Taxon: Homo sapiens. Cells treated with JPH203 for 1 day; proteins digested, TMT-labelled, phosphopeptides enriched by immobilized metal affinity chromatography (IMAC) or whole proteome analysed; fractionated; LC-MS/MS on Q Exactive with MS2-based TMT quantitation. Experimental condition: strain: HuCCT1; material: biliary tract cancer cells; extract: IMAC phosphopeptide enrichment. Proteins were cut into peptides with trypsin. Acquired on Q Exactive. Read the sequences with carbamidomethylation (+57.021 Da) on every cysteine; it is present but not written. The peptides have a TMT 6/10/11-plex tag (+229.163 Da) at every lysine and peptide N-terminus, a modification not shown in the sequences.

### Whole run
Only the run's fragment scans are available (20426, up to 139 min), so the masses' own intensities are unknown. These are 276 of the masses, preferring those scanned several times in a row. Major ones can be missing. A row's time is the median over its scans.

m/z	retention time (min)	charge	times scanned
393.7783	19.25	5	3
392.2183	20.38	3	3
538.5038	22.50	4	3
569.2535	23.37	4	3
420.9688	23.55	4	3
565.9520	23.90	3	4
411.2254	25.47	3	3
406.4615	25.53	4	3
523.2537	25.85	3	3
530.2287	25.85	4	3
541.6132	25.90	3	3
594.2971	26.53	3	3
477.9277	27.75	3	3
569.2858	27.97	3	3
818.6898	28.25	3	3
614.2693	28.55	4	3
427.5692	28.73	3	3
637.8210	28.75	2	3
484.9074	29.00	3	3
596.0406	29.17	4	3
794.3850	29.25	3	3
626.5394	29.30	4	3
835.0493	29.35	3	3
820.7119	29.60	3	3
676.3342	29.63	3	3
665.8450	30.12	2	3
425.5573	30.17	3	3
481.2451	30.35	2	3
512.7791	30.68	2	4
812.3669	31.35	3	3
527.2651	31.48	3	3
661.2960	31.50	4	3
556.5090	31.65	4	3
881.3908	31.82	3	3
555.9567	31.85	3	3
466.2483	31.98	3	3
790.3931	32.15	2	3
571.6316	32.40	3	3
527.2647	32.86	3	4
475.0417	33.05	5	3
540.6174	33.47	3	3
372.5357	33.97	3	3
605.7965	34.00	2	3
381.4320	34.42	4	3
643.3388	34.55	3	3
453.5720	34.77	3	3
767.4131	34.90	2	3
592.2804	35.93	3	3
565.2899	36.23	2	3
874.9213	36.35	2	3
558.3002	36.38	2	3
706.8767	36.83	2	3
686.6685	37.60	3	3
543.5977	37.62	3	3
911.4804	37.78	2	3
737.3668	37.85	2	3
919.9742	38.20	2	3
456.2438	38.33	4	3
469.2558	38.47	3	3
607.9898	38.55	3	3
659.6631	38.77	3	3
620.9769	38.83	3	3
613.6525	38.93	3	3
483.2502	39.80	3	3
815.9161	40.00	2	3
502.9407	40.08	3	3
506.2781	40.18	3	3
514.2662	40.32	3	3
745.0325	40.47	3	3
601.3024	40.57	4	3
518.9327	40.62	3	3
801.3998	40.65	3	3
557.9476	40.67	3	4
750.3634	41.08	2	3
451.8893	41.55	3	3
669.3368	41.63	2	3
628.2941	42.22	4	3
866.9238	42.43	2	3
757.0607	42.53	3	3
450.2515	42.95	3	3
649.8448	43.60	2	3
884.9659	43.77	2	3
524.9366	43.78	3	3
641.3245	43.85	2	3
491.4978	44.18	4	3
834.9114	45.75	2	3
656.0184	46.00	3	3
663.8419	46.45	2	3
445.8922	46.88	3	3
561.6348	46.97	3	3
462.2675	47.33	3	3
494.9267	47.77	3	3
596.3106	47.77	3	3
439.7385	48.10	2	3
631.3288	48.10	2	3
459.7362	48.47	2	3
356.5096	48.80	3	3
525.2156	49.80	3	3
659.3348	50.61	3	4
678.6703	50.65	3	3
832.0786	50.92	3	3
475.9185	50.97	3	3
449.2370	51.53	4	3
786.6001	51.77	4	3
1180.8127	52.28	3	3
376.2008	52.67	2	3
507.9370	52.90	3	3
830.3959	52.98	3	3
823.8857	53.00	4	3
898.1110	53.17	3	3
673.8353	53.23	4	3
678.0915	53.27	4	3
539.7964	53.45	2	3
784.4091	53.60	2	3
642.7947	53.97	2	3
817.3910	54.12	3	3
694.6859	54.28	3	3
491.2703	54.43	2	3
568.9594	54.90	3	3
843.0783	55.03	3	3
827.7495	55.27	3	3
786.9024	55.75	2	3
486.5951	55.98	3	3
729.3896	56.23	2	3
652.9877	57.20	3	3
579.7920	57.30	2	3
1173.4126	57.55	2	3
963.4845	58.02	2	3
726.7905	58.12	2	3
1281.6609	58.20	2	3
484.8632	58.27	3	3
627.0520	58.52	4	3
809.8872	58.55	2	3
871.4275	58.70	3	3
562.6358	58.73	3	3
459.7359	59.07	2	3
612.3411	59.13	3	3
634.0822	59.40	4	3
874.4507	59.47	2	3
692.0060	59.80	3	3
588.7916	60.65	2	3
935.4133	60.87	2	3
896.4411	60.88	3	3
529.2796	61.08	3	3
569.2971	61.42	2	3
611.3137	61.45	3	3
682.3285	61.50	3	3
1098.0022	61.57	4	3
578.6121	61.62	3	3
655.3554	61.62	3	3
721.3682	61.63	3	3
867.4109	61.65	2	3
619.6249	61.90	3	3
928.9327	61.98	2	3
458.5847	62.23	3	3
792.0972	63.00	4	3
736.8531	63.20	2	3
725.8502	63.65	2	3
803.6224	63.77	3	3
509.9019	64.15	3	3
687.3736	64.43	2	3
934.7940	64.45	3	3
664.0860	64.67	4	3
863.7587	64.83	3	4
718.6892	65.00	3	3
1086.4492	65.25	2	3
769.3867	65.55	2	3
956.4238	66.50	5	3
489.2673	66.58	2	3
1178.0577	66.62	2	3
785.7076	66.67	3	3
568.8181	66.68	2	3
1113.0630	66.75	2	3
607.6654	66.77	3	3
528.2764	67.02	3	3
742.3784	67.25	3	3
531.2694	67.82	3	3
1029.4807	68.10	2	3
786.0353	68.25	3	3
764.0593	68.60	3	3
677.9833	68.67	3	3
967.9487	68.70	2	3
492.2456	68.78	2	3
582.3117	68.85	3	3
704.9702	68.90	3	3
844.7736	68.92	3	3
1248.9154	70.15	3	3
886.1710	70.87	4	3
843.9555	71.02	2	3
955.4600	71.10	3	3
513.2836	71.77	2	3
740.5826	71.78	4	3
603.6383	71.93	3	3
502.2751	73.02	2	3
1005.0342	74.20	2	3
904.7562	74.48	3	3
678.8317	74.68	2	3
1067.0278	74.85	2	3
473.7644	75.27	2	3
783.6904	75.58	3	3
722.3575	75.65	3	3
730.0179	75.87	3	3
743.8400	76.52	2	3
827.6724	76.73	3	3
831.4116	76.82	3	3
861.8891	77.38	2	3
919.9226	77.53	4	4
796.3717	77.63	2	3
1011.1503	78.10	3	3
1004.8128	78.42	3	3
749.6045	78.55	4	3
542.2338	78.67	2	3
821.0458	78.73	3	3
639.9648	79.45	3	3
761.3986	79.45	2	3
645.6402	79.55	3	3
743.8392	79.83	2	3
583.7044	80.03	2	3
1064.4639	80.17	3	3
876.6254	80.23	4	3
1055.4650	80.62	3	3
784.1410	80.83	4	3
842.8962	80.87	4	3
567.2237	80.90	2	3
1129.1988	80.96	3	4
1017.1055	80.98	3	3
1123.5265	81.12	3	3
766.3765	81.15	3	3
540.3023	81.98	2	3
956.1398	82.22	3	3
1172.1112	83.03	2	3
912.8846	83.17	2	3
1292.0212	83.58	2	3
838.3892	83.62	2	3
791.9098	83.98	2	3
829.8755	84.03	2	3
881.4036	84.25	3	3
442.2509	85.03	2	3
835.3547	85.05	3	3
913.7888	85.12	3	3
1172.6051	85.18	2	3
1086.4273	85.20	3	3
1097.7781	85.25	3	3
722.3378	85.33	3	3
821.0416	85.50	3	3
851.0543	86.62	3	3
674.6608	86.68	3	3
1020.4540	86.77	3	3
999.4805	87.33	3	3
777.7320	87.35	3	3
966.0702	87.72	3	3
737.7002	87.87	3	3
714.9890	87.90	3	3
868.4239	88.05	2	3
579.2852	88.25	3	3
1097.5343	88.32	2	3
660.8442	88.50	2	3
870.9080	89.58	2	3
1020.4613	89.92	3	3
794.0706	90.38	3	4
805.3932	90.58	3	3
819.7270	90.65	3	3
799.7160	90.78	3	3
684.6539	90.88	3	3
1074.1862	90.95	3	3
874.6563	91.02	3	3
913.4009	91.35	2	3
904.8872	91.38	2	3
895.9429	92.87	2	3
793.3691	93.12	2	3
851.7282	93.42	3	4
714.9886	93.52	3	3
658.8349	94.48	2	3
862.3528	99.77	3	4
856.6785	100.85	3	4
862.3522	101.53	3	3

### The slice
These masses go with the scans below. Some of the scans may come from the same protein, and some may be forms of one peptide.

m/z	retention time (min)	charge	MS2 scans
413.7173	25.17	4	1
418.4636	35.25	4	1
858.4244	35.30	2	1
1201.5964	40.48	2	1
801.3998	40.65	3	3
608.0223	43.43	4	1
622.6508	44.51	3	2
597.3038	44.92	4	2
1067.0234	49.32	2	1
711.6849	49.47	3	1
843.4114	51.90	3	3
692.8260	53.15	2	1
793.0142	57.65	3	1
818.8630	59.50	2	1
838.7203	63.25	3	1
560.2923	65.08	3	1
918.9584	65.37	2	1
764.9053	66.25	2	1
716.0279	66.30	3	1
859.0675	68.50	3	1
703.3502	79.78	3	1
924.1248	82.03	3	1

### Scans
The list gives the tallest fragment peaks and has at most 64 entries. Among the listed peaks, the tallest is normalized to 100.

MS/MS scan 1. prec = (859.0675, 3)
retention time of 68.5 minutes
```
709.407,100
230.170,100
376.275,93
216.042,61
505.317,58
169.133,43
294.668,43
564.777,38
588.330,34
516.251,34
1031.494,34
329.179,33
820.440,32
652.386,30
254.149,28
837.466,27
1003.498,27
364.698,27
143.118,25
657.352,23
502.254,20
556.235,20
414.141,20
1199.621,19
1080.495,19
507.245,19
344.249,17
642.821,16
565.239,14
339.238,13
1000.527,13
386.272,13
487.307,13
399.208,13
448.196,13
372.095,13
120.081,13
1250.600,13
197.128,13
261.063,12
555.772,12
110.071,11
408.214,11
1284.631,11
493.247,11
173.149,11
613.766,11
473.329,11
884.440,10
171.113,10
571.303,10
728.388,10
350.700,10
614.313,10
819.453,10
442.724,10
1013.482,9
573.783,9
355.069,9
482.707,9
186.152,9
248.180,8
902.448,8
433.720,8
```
Leading candidate: RSDS[+79.9663]ASSEPVGIY[+79.9663]QGFEK
Estimated confidence: almost certain
Other candidates: none
Peak labels: 376.275 (y1) | 505.317 (y2) | 652.386 (y3) | 709.407 (y4) | 837.466 (y5) | 1080.495 (y6) | 1250.600 (y8) | 386.272 (b1) | 588.330 (b3) | 294.668 (b3^2) | 565.239 (b8^2) | 613.766 (b9^2) | 487.307 (y2-H2O) | 819.453 (y5-H2O) | 820.440 (y5-NH3) | 571.303 (b3-NH3) | 657.352 (b4-H3PO4) | 329.179 (b4-H3PO4^2) | 728.388 (b5-H3PO4) | 364.698 (b5-H3PO4^2) | 408.214 (b6-H3PO4^2) | 448.196 (b6-H2O^2) | 902.448 (b7-H3PO4) | 1031.494 (b8-H3PO4) | 516.251 (b8-H3PO4^2) | 556.235 (b8-H2O^2) | 564.777 (b9-H3PO4^2) | 614.313 (b10-H3PO4^2) | 1284.631 (b11-H3PO4) | 642.821 (b11-H3PO4^2) | 143.118 (int GI-CO) | 169.133 (int PV-CO) | 171.113 (int GI) | 197.128 (int PV) | 254.149 (int PVG) | 372.095 (int Y[+79.9663]Q) | 414.141 (int GIY[+79.9663]) | 120.081 (imm F) | 216.042 (imm Y(ph)) | 230.170 (tag ion)

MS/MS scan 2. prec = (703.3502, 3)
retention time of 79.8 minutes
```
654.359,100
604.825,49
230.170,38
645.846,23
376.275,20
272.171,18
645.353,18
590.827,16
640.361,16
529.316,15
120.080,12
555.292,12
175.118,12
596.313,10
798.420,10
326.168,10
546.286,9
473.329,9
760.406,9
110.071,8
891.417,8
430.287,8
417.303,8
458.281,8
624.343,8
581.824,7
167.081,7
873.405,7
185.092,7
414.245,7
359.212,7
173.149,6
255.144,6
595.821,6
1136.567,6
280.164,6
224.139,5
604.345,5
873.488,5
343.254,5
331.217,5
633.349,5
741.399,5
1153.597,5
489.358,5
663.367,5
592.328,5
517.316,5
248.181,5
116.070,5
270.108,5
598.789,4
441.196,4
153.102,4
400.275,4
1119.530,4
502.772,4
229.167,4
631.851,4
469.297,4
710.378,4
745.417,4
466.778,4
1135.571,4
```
Leading candidate: unknown

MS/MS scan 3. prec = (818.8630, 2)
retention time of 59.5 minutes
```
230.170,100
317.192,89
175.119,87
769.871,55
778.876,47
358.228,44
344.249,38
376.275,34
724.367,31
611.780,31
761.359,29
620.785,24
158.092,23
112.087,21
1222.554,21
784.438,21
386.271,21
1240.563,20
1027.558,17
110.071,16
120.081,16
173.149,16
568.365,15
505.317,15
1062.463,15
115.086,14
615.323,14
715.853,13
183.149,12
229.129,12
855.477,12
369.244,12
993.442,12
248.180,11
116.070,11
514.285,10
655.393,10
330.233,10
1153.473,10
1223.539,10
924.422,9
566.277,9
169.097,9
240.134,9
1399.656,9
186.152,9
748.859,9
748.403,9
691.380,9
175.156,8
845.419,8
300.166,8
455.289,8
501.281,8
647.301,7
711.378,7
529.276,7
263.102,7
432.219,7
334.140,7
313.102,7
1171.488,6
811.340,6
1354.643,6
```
Leading candidate: S[+79.9663]CGVIS[+79.9663]MPVAAR
Estimated confidence: highly likely
Other candidates: none
Peak labels: 175.119 (y1) | 317.192 (y3) | 811.340 (y7) | 924.422 (y8) | 1240.563 (y11) | 620.785 (y11^2) | 158.092 (y1-NH3) | 229.129 (y2-NH3) | 300.166 (y3-NH3) | 1223.539 (y11-NH3) | 611.780 (y11-H2O^2) | 615.323 (b4-H3PO4) | 1222.554 (b9-H3PO4) | 769.871 (precursor-H3PO4^2) | 112.087 (imm R-NH3) | 230.170 (tag ion)

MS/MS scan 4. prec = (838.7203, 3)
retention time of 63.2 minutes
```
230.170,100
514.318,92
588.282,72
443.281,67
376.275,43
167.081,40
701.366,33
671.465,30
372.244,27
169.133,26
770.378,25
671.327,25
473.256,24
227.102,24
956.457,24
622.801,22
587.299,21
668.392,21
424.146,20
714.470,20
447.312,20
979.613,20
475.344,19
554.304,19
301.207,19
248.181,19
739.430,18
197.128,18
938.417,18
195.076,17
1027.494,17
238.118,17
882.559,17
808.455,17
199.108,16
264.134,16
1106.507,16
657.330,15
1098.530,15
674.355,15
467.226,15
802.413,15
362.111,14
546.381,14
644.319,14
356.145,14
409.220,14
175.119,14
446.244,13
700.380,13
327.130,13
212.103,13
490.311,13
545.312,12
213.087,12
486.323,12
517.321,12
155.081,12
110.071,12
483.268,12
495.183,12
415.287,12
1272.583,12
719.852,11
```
Leading candidate: AAAAPGAS[+79.9663]PSPGGDAAWSEAGPGPR
Estimated confidence: more likely than not
Other candidates: AAAAPGASPS[+79.9663]PGGDAAWSEAGPGPR (less likely)
The fragments leave the site open.
Peak labels (top candidate): 175.119 (y1) | 483.268 (y5) | 554.304 (y6) | 770.378 (y8) | 956.457 (y9) | 1027.494 (y10) | 1098.530 (y11) | 301.207 (b1) | 372.244 (b2) | 443.281 (b3) | 514.318 (b4) | 668.392 (b6) | 739.430 (b7) | 409.220 (y4-NH3) | 808.455 (b8-H3PO4) | 415.287 (a3) | 486.323 (a4) | 212.103 (int PGG) | 327.130 (int PGGD) | 230.170 (tag ion)

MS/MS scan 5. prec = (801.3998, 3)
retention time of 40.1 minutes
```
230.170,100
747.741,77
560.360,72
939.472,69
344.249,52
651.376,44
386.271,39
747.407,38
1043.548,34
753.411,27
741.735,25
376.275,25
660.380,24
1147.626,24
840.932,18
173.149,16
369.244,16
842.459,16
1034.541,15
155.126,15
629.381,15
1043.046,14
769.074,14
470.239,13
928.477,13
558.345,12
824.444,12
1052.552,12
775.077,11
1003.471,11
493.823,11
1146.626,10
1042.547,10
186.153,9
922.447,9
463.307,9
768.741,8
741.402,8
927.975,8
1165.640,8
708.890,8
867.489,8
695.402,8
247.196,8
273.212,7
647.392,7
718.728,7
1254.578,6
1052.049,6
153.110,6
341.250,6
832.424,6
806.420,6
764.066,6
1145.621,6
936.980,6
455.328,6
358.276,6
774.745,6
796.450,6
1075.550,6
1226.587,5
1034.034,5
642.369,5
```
Leading candidate: RPM[+15.9949]EEDGEEKS[+79.9663]PSK
Estimated confidence: almost certain
Other candidates: none
Peak labels: 376.275 (y1) | 463.307 (y2) | 560.360 (y3) | 386.271 (b1) | 1003.471 (b6) | 629.381 (y4-H3PO4) | 493.823 (y5-H3PO4^2) | 558.345 (y6-H3PO4^2) | 651.376 (y8-H3PO4^2) | 708.890 (y9-H3PO4^2) | 695.402 (b4-CH4SO) | 824.444 (b5-CH4SO) | 939.472 (b6-CH4SO) | 1254.578 (b9-CH4SO) | 358.276 (a1) | 455.328 (a2) | 768.741 (precursor-H3PO4^3) | 230.170 (tag ion) | 769.074 (precursor-H3PO4^3+i)

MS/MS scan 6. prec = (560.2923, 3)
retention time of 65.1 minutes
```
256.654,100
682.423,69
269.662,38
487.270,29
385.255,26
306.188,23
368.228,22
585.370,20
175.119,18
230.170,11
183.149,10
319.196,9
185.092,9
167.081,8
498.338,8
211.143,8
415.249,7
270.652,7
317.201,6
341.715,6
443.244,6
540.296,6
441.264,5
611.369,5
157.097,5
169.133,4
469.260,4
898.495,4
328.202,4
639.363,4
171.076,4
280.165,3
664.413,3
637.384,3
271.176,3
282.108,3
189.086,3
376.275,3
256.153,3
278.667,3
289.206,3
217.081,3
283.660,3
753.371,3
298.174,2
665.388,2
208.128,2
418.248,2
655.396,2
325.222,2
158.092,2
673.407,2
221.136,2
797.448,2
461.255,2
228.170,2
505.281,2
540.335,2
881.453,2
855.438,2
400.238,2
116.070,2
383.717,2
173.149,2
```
Leading candidate: STS[+79.9663]PVTDPSIPIR
Estimated confidence: more likely than not
Other candidates: STSPVT[+79.9663]DPSIPIR (less likely)
The fragments leave the site open.
Peak labels (top candidate): 175.119 (y1) | 385.255 (y3) | 498.338 (y4) | 585.370 (y5) | 682.423 (y6) | 341.715 (y6^2) | 797.448 (y7) | 898.495 (y8) | 317.201 (b1) | 418.248 (b2) | 158.092 (y1-NH3) | 271.176 (y2-NH3) | 368.228 (y3-NH3) | 664.413 (y6-H2O) | 400.238 (b2-H2O) | 487.270 (b3-H3PO4) | 289.206 (a1) | 157.097 (int PS-CO) | 167.081 (int PS-H2O) | 183.149 (int IP-CO) | 185.092 (int PS) | 189.086 (int TD-CO) | 211.143 (int IP) | 217.081 (int TD) | 280.165 (int PVT-H2O) | 298.174 (int PVT) | 230.170 (tag ion)

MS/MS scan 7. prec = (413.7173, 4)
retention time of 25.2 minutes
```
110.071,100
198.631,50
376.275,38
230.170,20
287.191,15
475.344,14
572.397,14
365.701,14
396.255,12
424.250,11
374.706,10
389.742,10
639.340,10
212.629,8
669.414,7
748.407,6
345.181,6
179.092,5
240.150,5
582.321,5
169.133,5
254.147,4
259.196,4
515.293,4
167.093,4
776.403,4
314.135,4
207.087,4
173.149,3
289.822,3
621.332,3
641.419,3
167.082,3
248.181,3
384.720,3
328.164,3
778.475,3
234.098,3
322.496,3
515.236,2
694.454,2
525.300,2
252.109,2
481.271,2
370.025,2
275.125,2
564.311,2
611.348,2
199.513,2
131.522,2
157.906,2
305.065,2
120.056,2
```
Leading candidate: GHTGGHHS[+79.9663]PVK
Estimated confidence: almost certain
Other candidates: none
Peak labels: 376.275 (y1) | 475.344 (y2) | 572.397 (y3) | 287.191 (b1) | 424.250 (b2) | 212.629 (b2^2) | 525.300 (b3) | 582.321 (b4) | 639.340 (b5) | 776.403 (b6) | 641.419 (y4-H3PO4) | 778.475 (y5-H3PO4) | 389.742 (y5-H3PO4^2) | 515.293 (y8-H3PO4^2) | 254.147 (b3-H2O^2) | 564.311 (b4-H2O) | 621.332 (b5-H2O) | 259.196 (a1) | 396.255 (a2) | 611.348 (a5) | 748.407 (a6) | 252.109 (int GGH) | 275.125 (int HH) | 305.065 (int HS[+79.9663]) | 110.071 (imm H) | 230.170 (tag ion)

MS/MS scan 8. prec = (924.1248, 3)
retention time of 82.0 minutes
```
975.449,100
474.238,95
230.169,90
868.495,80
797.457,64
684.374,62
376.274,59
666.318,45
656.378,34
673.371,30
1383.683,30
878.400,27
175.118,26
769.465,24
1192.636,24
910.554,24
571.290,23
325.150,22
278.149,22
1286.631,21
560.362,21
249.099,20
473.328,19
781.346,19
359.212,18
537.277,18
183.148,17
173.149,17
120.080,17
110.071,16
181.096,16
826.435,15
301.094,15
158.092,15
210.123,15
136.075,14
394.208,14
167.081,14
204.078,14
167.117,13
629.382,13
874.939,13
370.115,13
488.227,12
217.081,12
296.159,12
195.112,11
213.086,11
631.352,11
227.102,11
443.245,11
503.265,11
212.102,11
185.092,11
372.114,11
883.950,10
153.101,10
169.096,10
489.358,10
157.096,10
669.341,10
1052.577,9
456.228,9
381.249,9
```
Leading candidate: EDPILAPSGT[+79.9663]PPPTIPPDETFGGR
Estimated confidence: highly likely
Other candidates: none
Peak labels: 175.118 (y1) | 537.277 (y5) | 666.318 (y6) | 781.346 (y7) | 878.400 (y8) | 975.449 (y9) | 488.227 (y9^2) | 1286.631 (y12) | 1383.683 (y13) | 359.212 (b1) | 474.238 (b2) | 571.290 (b3) | 684.374 (b4) | 797.457 (b5) | 868.495 (b6) | 1052.577 (b8) | 158.092 (y1-NH3) | 325.150 (y6-NH3^2) | 456.228 (b2-H2O) | 1192.636 (b10-H3PO4) | 656.378 (a4) | 769.465 (a5) | 157.096 (int PS-CO) | 167.081 (int PS-H2O) | 167.117 (int PP-CO) | 169.096 (int AP) | 185.092 (int PS) | 195.112 (int PP) | 213.086 (int DP) | 278.149 (int PPT-H2O) | 296.159 (int PPT) | 120.080 (imm F) | 230.169 (tag ion)

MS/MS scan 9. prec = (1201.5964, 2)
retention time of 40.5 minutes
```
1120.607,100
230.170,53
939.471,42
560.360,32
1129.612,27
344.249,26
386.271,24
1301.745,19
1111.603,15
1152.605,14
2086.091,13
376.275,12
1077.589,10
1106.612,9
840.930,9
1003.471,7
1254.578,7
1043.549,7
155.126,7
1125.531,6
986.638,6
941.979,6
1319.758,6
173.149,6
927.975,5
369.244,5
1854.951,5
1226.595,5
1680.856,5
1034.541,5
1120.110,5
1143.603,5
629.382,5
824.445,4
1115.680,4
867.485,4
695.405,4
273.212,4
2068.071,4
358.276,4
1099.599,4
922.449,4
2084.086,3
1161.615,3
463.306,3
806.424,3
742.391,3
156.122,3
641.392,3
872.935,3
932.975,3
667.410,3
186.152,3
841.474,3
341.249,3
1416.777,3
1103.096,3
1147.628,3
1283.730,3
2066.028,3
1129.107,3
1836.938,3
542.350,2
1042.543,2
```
The same neutral mass as scan 5, in a different charge state and at about the same time. The peaks in common include scan 5's b1, b6, y1, y2 and y3.
Leading candidate: RPM[+15.9949]EEDGEEKS[+79.9663]PSK
Estimated confidence: almost certain
Other candidates: none
Peak labels: 376.275 (y1) | 463.306 (y2) | 560.360 (y3) | 386.271 (b1) | 1003.471 (b6) | 542.350 (y3-H2O) | 629.382 (y4-H3PO4) | 986.638 (y5-H3PO4) | 1115.680 (y6-H3PO4) | 1301.745 (y8-H3PO4) | 1416.777 (y9-H3PO4) | 695.405 (b4-CH4SO) | 824.445 (b5-CH4SO) | 939.471 (b6-CH4SO) | 1125.531 (b8-CH4SO) | 1254.578 (b9-CH4SO) | 872.935 (b11-H3PO4^2) | 358.276 (a1) | 1152.605 (precursor-H3PO4^2) | 230.170 (tag ion)

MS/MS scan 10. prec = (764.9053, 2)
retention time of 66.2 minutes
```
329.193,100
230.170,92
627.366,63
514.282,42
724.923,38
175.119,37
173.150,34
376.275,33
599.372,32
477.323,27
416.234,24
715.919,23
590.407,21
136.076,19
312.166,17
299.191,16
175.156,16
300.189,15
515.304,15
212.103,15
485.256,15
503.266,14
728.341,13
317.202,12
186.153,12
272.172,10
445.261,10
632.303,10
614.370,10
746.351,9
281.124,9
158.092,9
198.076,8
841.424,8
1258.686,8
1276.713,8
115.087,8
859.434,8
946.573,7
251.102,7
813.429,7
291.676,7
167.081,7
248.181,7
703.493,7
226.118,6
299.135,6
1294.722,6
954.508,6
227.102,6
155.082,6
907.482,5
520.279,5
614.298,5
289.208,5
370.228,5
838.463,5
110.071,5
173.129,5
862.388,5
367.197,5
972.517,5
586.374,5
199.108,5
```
Leading candidate: S[+79.9663]ADENILTK
Estimated confidence: almost certain
Other candidates: none
Peak labels: 376.275 (y1) | 477.323 (y2) | 590.407 (y3) | 703.493 (y4) | 946.573 (y6) | 370.228 (b2-H3PO4) | 485.256 (b3-H3PO4) | 614.298 (b4-H3PO4) | 728.341 (b5-H3PO4) | 841.424 (b6-H3PO4) | 954.508 (b7-H3PO4) | 715.919 (precursor-H3PO4^2) | 230.170 (tag ion)

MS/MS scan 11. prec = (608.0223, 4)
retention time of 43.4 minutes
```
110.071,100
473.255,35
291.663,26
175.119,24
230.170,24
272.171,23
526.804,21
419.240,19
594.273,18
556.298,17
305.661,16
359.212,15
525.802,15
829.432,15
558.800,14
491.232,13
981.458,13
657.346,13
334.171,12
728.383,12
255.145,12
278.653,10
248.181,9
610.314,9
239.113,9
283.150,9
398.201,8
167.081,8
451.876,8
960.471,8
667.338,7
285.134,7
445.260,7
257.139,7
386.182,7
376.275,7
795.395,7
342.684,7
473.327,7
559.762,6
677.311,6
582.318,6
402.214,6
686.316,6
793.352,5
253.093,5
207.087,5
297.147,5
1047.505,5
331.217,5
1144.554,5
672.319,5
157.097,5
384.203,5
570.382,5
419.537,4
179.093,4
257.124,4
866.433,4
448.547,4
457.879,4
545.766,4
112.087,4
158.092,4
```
Leading candidate: ENHGQADHS[+79.9663]PSMTATHFPR
Estimated confidence: almost certain
Other candidates: none
Peak labels: 175.119 (y1) | 272.171 (y2) | 419.240 (y3) | 556.298 (y4) | 278.653 (y4^2) | 657.346 (y5) | 728.383 (y6) | 829.432 (y7) | 960.471 (y8) | 1047.505 (y9) | 1144.554 (y10) | 359.212 (b1) | 473.255 (b2) | 610.314 (b3) | 305.661 (b3^2) | 667.338 (b4) | 334.171 (b4^2) | 795.395 (b5) | 398.201 (b5^2) | 866.433 (b6) | 981.458 (b7) | 491.232 (b7^2) | 559.762 (b8^2) | 158.092 (y1-NH3) | 255.145 (y2-NH3) | 402.214 (y3-NH3) | 297.147 (b3-NH3^2) | 594.273 (b9-H3PO4^2) | 686.316 (b11-H3PO4^2) | 331.217 (a1) | 445.260 (a2) | 582.318 (a3) | 239.113 (int TH) | 253.093 (int DH) | 257.124 (int GQA) | 257.139 (int HF-CO) | 285.134 (int HF) | 386.182 (int THF) | 110.071 (imm H) | 112.087 (imm R-NH3) | 230.170 (tag ion)

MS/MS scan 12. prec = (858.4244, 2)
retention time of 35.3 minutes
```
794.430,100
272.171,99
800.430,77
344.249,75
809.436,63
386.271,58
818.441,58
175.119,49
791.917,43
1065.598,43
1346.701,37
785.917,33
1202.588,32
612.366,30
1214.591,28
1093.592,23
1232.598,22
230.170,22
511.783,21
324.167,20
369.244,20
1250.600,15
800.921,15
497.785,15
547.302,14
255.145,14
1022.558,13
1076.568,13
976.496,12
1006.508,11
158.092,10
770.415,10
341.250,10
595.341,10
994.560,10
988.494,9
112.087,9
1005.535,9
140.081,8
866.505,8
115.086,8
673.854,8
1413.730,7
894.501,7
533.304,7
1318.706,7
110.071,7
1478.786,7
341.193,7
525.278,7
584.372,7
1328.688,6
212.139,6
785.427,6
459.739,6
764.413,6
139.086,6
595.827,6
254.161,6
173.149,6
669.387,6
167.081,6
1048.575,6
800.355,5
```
Leading candidate: RPEGPGAQAPSS[+79.9663]PR
Estimated confidence: almost certain
Other candidates: none
Peak labels: 175.119 (y1) | 272.171 (y2) | 386.271 (b1) | 612.366 (b3) | 669.387 (b4) | 894.501 (b7) | 1022.558 (b8) | 511.783 (b8^2) | 1093.592 (b9) | 547.302 (b9^2) | 595.827 (b10^2) | 158.092 (y1-NH3) | 254.161 (y2-H2O) | 255.145 (y2-NH3) | 341.193 (y3-H3PO4) | 525.278 (y5-H3PO4) | 1006.508 (y11-H3PO4) | 1232.598 (y13-H3PO4) | 595.341 (b3-NH3) | 1005.535 (b8-NH3) | 1076.568 (b9-NH3) | 1346.701 (b12-H3PO4) | 673.854 (b12-H3PO4^2) | 584.372 (a3) | 866.505 (a7) | 994.560 (a8) | 1065.598 (a9) | 809.436 (precursor-H3PO4^2) | 112.087 (imm R-NH3) | 230.170 (tag ion)

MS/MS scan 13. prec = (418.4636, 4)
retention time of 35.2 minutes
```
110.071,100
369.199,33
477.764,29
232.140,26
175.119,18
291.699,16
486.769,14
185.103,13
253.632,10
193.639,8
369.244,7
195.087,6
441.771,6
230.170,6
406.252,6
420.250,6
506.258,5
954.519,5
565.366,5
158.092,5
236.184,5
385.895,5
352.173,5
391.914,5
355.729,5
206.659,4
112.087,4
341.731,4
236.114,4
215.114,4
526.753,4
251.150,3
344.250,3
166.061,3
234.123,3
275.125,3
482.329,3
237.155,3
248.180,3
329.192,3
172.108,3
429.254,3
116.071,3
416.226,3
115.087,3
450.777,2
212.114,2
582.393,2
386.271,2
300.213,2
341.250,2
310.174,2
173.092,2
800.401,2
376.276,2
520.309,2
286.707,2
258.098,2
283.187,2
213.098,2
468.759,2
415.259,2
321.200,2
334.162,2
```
Leading candidate: RLT[+79.9663]QEDLHHGR
Estimated confidence: almost certain
Other candidates: none
Peak labels: 175.119 (y1) | 232.140 (y2) | 369.199 (y3) | 185.103 (y3^2) | 506.258 (y4) | 253.632 (y4^2) | 310.174 (y5^2) | 386.271 (b1) | 193.639 (b1^2) | 526.753 (b6^2) | 158.092 (y1-NH3) | 215.114 (y2-NH3) | 352.173 (y3-NH3) | 482.329 (b2-NH3) | 582.393 (b3-H3PO4) | 291.699 (b3-H3PO4^2) | 355.729 (b4-H3PO4^2) | 420.250 (b5-H3PO4^2) | 954.519 (b6-H3PO4) | 477.764 (b6-H3PO4^2) | 195.087 (int HG) | 251.150 (int LH) | 275.125 (int HH) | 110.071 (imm H) | 112.087 (imm R-NH3) | 230.170 (tag ion)

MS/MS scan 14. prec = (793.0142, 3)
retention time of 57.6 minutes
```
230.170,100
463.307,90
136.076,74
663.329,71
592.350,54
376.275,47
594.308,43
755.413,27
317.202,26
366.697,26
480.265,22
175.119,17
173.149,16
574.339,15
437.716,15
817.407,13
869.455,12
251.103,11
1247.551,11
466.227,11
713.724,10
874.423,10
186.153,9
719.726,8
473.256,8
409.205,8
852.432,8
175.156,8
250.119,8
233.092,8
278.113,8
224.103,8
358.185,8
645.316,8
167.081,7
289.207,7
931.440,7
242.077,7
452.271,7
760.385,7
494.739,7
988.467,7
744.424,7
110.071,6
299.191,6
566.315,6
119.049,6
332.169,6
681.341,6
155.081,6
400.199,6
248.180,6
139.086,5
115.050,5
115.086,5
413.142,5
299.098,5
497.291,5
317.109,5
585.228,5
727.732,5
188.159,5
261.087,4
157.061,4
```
Leading candidate: SYNS[+79.9663]PGGGGGSDYNYESK
Estimated confidence: almost certain
Other candidates: none
Peak labels: 376.275 (y1) | 463.307 (y2) | 592.350 (y3) | 755.413 (y4) | 869.455 (y5) | 317.202 (b1) | 480.265 (b2) | 594.308 (b3) | 574.339 (y3-H2O) | 852.432 (y5-NH3) | 663.329 (b4-H3PO4) | 760.385 (b5-H3PO4) | 817.407 (b6-H3PO4) | 874.423 (b7-H3PO4) | 931.440 (b8-H3PO4) | 988.467 (b9-H3PO4) | 1247.551 (b12-H3PO4) | 289.207 (a1) | 452.271 (a2) | 566.315 (a3) | 115.050 (int GG) | 155.081 (int PG) | 250.119 (int YN-CO) | 278.113 (int YN) | 317.109 (int GGSD) | 136.076 (imm Y) | 230.170 (tag ion)

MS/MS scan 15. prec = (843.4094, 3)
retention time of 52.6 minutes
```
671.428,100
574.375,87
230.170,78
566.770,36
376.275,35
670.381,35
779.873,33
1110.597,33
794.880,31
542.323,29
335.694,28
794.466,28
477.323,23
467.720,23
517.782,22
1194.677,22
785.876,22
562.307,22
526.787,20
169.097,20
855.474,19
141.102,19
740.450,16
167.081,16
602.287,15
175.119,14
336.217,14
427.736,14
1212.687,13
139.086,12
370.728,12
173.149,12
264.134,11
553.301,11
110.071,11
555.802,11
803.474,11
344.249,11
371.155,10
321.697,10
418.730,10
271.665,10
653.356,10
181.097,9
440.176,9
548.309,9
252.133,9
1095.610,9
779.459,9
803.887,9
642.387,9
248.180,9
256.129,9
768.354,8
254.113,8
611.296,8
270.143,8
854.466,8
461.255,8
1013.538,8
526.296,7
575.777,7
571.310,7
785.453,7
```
Leading candidate: RSS[+79.9663]QPSPTAVPASDS[+79.9663]PPTK
Estimated confidence: about even
Other candidates: RS[+79.9663]SQPSPTAVPASDS[+79.9663]PPTK (about even)
The fragments leave the site open.
Peak labels (top candidate): 376.275 (y1) | 477.323 (y2) | 574.375 (y3) | 671.428 (y4) | 336.217 (y4^2) | 768.354 (b4) | 575.777 (b8^2) | 611.296 (b9^2) | 740.450 (y5-H3PO4) | 370.728 (y5-H3PO4^2) | 855.474 (y6-H3PO4) | 1013.538 (y8-H3PO4) | 1110.597 (y9-H3PO4) | 555.802 (y9-H3PO4^2) | 542.323 (b3-H3PO4) | 271.665 (b3-H3PO4^2) | 670.381 (b4-H3PO4) | 335.694 (b4-H3PO4^2) | 854.466 (b6-H3PO4) | 427.736 (b6-H3PO4^2) | 467.720 (b6-H2O^2) | 526.787 (b8-H3PO4^2) | 566.770 (b8-H2O^2) | 562.307 (b9-H3PO4^2) | 602.287 (b9-H2O^2) | 779.873 (b13-NH3^2) | 141.102 (int PA-CO) | 169.097 (int PA) | 252.133 (int PTA-H2O) | 256.129 (int PAS) | 270.143 (int PTA) | 371.155 (int PASD) | 553.301 (int PSPTAV) | 230.170 (tag ion)

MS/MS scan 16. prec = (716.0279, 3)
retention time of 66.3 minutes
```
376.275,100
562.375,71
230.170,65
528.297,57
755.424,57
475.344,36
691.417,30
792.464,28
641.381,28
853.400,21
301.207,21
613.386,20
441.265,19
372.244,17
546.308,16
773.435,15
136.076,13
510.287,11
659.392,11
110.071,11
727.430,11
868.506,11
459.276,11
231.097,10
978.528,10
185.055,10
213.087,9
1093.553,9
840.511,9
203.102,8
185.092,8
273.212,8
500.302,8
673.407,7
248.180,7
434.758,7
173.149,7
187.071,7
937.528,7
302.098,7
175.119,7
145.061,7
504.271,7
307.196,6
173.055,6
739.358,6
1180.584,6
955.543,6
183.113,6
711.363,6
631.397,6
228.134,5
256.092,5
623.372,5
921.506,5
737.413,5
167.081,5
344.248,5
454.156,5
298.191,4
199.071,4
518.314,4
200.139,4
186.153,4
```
Leading candidate: AASS[+79.9663]LNLSN[+0.9840]GETESVK
Estimated confidence: highly likely
Other candidates: none
Peak labels: 376.275 (y1) | 475.344 (y2) | 562.375 (y3) | 691.417 (y4) | 792.464 (y5) | 921.506 (y6) | 978.528 (y7) | 1093.553 (y8) | 1180.584 (y9) | 301.207 (b1) | 372.244 (b2) | 459.276 (b3) | 739.358 (b5) | 853.400 (b6) | 673.407 (y4-H2O) | 441.265 (b3-H2O) | 528.297 (b4-H3PO4) | 641.381 (b5-H3PO4) | 755.424 (b6-H3PO4) | 868.506 (b7-H3PO4) | 955.543 (b8-H3PO4) | 273.212 (a1) | 344.248 (a2) | 711.363 (a5) | 145.061 (int N[+0.9840]G-CO) | 173.055 (int N[+0.9840]G) | 187.071 (int GE) | 200.139 (int LN-CO) | 203.102 (int ET-CO) | 213.087 (int ET-H2O) | 228.134 (int LN) | 231.097 (int ET) | 302.098 (int N[+0.9840]GE) | 230.170 (tag ion)

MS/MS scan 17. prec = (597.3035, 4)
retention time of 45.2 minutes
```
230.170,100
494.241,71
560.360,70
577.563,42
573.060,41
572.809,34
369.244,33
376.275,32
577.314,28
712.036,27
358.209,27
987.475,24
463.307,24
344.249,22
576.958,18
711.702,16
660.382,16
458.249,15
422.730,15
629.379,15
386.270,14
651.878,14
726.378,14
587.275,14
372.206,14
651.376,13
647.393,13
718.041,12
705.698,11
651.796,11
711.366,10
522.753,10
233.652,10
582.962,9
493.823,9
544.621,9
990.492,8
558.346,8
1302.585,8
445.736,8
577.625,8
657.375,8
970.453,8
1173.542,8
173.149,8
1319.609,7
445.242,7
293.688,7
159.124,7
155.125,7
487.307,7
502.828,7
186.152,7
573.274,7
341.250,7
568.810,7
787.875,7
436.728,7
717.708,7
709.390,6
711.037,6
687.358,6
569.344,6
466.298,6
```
Relative to scan 5, this peptide measures about 15.99 Da lighter. Recurring here: scan 5's b1, y1, y2 and y3. Shifted by that mass: scan 5's b6 to 987.475.
Leading candidate: RPMEEDGEEKS[+79.9663]PSK
Estimated confidence: almost certain
Other candidates: none
Peak labels: 376.275 (y1) | 463.307 (y2) | 560.360 (y3) | 386.270 (b1) | 372.206 (b4^2) | 436.728 (b5^2) | 987.475 (b6) | 494.241 (b6^2) | 522.753 (b7^2) | 1173.542 (b8) | 587.275 (b8^2) | 1302.585 (b9) | 651.796 (b9^2) | 629.379 (y4-H3PO4) | 493.823 (y5-H3PO4^2) | 558.346 (y6-H3PO4^2) | 651.376 (y8-H3PO4^2) | 466.298 (b2-NH3) | 233.652 (b2-NH3^2) | 726.378 (b4-NH3) | 970.453 (b6-NH3) | 572.809 (precursor-H3PO4^4) | 230.170 (tag ion) | 573.060 (precursor-H3PO4^4+i) | 651.878 (y8-H3PO4^2+i)

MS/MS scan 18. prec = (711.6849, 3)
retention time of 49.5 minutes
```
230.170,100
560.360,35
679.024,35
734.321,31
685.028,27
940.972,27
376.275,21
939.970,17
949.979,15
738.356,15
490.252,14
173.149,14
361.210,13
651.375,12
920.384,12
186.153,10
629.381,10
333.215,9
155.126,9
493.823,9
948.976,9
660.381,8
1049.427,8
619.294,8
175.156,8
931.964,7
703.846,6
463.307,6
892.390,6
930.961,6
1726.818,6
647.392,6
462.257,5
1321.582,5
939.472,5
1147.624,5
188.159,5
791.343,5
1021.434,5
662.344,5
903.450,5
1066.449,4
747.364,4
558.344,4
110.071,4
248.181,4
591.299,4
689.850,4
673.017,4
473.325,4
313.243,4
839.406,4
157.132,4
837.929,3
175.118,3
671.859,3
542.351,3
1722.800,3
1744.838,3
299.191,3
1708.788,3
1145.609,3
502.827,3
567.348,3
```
Compared with scan 17, this peptide measures about 253.15 Da lighter. Shared peaks include scan 17's y1, y2 and y3. Shifted by that mass: that scan's b6 to 734.321 (b4 here), b8 to 920.384 (b6 here), b9 to 1049.427 (b7 here).
Leading candidate: MEEDGEEKS[+79.9663]PSK
Estimated confidence: almost certain
Other candidates: none
Peak labels: 376.275 (y1) | 463.307 (y2) | 560.360 (y3) | 671.859 (y7^2) | 361.210 (b1) | 490.252 (b2) | 619.294 (b3) | 734.321 (b4) | 791.343 (b5) | 920.384 (b6) | 1049.427 (b7) | 703.846 (b8^2) | 542.351 (y3-H2O) | 629.381 (y4-H3PO4) | 493.823 (y5-H3PO4^2) | 558.344 (y6-H3PO4^2) | 651.375 (y8-H3PO4^2) | 837.929 (y11-H3PO4^2) | 738.356 (b9-H3PO4^2) | 333.215 (a1) | 462.257 (a2) | 591.299 (a3) | 892.390 (a6) | 1021.434 (a7) | 679.024 (precursor-H3PO4^3) | 230.170 (tag ion)

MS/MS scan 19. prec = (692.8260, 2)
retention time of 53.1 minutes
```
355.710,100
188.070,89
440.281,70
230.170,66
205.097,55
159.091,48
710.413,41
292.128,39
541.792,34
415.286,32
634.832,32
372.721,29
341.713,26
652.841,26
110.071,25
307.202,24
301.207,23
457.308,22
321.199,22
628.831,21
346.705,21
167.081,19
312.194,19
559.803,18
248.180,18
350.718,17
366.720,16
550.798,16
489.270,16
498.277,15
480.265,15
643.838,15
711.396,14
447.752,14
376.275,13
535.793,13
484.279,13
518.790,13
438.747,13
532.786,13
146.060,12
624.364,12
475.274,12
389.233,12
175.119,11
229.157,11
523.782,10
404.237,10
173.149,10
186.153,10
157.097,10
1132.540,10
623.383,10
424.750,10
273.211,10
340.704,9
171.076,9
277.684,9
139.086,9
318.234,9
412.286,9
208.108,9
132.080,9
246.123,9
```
Leading candidate: ARPSS[+79.9663]PSTSW
Estimated confidence: about even
Other candidates: ARPS[+79.9663]SPSTSW (less likely)
The fragments leave the site open.
Peak labels (top candidate): 205.097 (y1) | 292.128 (y2) | 301.207 (b1) | 457.308 (b2) | 440.281 (b2-NH3) | 623.383 (b4-H2O) | 624.364 (b4-NH3) | 710.413 (b5-H3PO4) | 355.710 (b5-H3PO4^2) | 404.237 (b6-H3PO4^2) | 447.752 (b7-H3PO4^2) | 498.277 (b8-H3PO4^2) | 541.792 (b9-H3PO4^2) | 273.211 (a1) | 643.838 (precursor-H3PO4^2) | 159.091 (imm W) | 230.170 (tag ion)

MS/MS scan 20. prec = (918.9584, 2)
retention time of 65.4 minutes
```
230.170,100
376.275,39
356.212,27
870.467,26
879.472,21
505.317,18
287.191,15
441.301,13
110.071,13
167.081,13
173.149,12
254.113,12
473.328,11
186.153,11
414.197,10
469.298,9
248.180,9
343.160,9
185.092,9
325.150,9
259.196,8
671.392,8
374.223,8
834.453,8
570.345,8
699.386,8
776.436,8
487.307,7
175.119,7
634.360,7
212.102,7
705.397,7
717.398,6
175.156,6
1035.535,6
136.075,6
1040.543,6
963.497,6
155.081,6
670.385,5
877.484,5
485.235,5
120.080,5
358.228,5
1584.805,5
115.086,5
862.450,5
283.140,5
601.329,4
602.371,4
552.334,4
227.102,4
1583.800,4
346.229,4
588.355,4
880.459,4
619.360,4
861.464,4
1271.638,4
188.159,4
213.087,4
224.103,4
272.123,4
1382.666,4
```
Leading candidate: GSIT[+79.9663]EYTAAEEK
Estimated confidence: about even
Other candidates: GSITEYT[+79.9663]AAEEK (less likely); GS[+79.9663]ITEYTAAEEK (less likely)
The fragments leave the site open.
Peak labels (top candidate): 376.275 (y1) | 505.317 (y2) | 634.360 (y3) | 705.397 (y4) | 776.436 (y5) | 877.484 (y6) | 1040.543 (y7) | 287.191 (b1) | 374.223 (b2) | 487.307 (b3) | 356.212 (b2-H2O) | 469.298 (b3-H2O) | 570.345 (b4-H3PO4) | 699.386 (b5-H3PO4) | 862.450 (b6-H3PO4) | 963.497 (b7-H3PO4) | 259.196 (a1) | 346.229 (a2) | 254.113 (int AAE-H2O) | 272.123 (int AAE) | 136.075 (imm Y) | 230.170 (tag ion)

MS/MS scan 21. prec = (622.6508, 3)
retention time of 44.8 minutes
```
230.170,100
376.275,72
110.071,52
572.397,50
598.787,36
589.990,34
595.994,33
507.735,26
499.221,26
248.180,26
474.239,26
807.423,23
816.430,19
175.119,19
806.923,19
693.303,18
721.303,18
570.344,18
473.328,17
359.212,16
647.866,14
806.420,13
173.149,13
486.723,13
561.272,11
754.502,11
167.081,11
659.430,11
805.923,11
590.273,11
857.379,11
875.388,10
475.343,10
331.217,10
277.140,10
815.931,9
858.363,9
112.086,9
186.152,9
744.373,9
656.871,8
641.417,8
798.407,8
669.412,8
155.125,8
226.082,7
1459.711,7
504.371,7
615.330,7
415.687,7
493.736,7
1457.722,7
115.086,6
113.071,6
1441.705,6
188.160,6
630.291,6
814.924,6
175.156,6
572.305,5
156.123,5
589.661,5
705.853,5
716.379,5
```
Leading candidate: EDSCHRLS[+79.9663]PVK
Estimated confidence: almost certain
Other candidates: none
Peak labels: 376.275 (y1) | 475.343 (y2) | 572.397 (y3) | 359.212 (b1) | 474.239 (b2) | 561.272 (b3) | 721.303 (b4) | 858.363 (b5) | 507.735 (b6^2) | 641.417 (y4-H3PO4) | 754.502 (y5-H3PO4) | 647.866 (y9-H3PO4^2) | 499.221 (b6-NH3^2) | 598.787 (b8-H3PO4^2) | 331.217 (a1) | 693.303 (a4) | 589.990 (precursor-H3PO4^3) | 110.071 (imm H) | 112.086 (imm R-NH3) | 230.170 (tag ion)

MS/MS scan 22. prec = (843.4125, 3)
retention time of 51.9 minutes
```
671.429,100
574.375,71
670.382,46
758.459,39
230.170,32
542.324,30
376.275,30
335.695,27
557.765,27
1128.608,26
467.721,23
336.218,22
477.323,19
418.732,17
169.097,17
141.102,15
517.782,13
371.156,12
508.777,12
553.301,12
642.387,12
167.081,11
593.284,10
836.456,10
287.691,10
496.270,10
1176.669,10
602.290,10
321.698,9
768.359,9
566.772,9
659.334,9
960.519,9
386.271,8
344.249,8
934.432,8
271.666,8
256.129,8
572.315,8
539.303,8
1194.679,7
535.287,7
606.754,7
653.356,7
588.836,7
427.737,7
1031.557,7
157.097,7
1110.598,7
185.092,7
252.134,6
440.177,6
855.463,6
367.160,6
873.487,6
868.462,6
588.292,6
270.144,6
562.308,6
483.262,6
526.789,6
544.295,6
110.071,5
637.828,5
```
Leading candidate: RSS[+79.9663]QPS[+79.9663]PTAVPASDSPPTK
Estimated confidence: about even
Other candidates: RS[+79.9663]SQPS[+79.9663]PTAVPASDSPPTK (about even)
The fragments leave the site open.
Peak labels (top candidate): 376.275 (y1) | 477.323 (y2) | 574.375 (y3) | 287.691 (y3^2) | 671.429 (y4) | 336.218 (y4^2) | 758.459 (y5) | 873.487 (y6) | 960.519 (y7) | 1031.557 (y8) | 1128.608 (y9) | 386.271 (b1) | 768.359 (b4) | 1110.598 (y9-H2O) | 542.324 (b3-H3PO4) | 271.666 (b3-H3PO4^2) | 670.382 (b4-H3PO4) | 335.695 (b4-H3PO4^2) | 934.432 (b6-H3PO4) | 467.721 (b6-H3PO4^2) | 566.772 (b8-H3PO4^2) | 606.754 (b8-H2O^2) | 602.290 (b9-H3PO4^2) | 141.102 (int PA-CO) | 157.097 (int SP-CO) | 167.081 (int SP-H2O) | 169.097 (int PA) | 185.092 (int SP) | 252.134 (int PTA-H2O) | 256.129 (int PAS) | 270.144 (int PTA) | 371.156 (int PASD) | 230.170 (tag ion)

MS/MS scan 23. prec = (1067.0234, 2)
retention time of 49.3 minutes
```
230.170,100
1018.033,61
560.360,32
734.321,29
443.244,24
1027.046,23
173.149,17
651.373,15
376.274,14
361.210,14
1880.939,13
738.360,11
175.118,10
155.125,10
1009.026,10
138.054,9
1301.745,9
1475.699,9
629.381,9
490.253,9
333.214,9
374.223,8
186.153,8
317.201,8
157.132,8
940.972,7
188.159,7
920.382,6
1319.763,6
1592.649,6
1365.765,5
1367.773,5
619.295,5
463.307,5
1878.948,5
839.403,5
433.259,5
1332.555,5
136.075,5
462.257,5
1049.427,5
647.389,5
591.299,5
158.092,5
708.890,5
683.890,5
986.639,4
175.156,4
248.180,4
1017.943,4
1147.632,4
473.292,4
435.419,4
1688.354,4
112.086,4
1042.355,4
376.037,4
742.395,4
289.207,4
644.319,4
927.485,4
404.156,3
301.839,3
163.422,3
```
The same neutral mass as scan 18, in a different charge state and at about the same time. The peaks in common include scan 18's b2, b3, b4, b6, b7, y1, y2 and y3.
Leading candidate: MEEDGEEKS[+79.9663]PSK
Estimated confidence: almost certain
Other candidates: none
Peak labels: 376.274 (y1) | 463.307 (y2) | 560.360 (y3) | 361.210 (b1) | 490.253 (b2) | 619.295 (b3) | 734.321 (b4) | 920.382 (b6) | 1049.427 (b7) | 629.381 (y4-H3PO4) | 986.639 (y5-H3PO4) | 1301.745 (y8-H3PO4) | 651.373 (y8-H3PO4^2) | 708.890 (y9-H3PO4^2) | 1475.699 (b9-H3PO4) | 738.360 (b9-H3PO4^2) | 333.214 (a1) | 462.257 (a2) | 591.299 (a3) | 1018.033 (precursor-H3PO4^2) | 230.170 (tag ion)

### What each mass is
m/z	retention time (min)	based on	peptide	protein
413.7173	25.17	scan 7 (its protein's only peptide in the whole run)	GHTGGHHS[+79.9663]PVK	SCLY (rests on one peptide)
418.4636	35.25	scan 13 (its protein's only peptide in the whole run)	RLT[+79.9663]QEDLHHGR	SLC9A8 (rests on one peptide)
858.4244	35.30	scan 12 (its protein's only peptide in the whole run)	RPEGPGAQAPSS[+79.9663]PR	TXLNA (rests on one peptide)
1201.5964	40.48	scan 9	RPM[+15.9949]EEDGEEKS[+79.9663]PSK	ILF3
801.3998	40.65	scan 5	RPM[+15.9949]EEDGEEKS[+79.9663]PSK	ILF3
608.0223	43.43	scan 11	ENHGQADHS[+79.9663]PSMTATHFPR	BARGIN (or a close relative)
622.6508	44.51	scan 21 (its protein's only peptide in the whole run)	EDSCHRLS[+79.9663]PVK	LRCH1 (rests on one peptide)
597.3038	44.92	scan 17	RPMEEDGEEKS[+79.9663]PSK	ILF3
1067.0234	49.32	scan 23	MEEDGEEKS[+79.9663]PSK	ILF3
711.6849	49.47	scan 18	MEEDGEEKS[+79.9663]PSK	ILF3
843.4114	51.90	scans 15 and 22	RSS[+79.9663]QPS[+79.9663]PTAVPASDSPPTK (site uncertain)	MAP7D1
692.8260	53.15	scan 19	ARPSS[+79.9663]PSTSW (uncertain)	MAP7D1, if the peptide is right
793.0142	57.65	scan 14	SYNS[+79.9663]PGGGGGSDYNYESK	ILF3
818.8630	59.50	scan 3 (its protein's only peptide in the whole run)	S[+79.9663]CGVIS[+79.9663]MPVAAR	TRAPPC10 (rests on one peptide)
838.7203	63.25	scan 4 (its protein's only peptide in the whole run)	AAAAPGAS[+79.9663]PSPGGDAAWSEAGPGPR (site uncertain)	MSH6 (rests on one peptide)
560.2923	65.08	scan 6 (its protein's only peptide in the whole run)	STS[+79.9663]PVTDPSIPIR (site uncertain)	ELF4 (rests on one peptide)
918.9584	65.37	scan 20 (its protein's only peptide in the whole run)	GSIT[+79.9663]EYTAAEEK (site uncertain)	BNIP2 (rests on one peptide)
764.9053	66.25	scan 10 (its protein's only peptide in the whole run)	S[+79.9663]ADENILTK	DDX27 (rests on one peptide)
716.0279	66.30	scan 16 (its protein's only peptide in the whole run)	AASS[+79.9663]LNLSN[+0.9840]GETESVK	MAP4K4 (rests on one peptide)
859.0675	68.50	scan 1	RSDS[+79.9663]ASSEPVGIY[+79.9663]QGFEK	PRKCD
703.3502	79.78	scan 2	unknown	-
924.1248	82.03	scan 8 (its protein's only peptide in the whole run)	EDPILAPSGT[+79.9663]PPPTIPPDETFGGR	PELP1 (rests on one peptide)

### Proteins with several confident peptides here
- Scans 5, 9, 14, 17, 18 and 23: 3 peptides of Interleukin enhancer-binding factor 3 (ILF3, Q12906). These scans cover residues 372-385 and 789-806 of its 894 residues.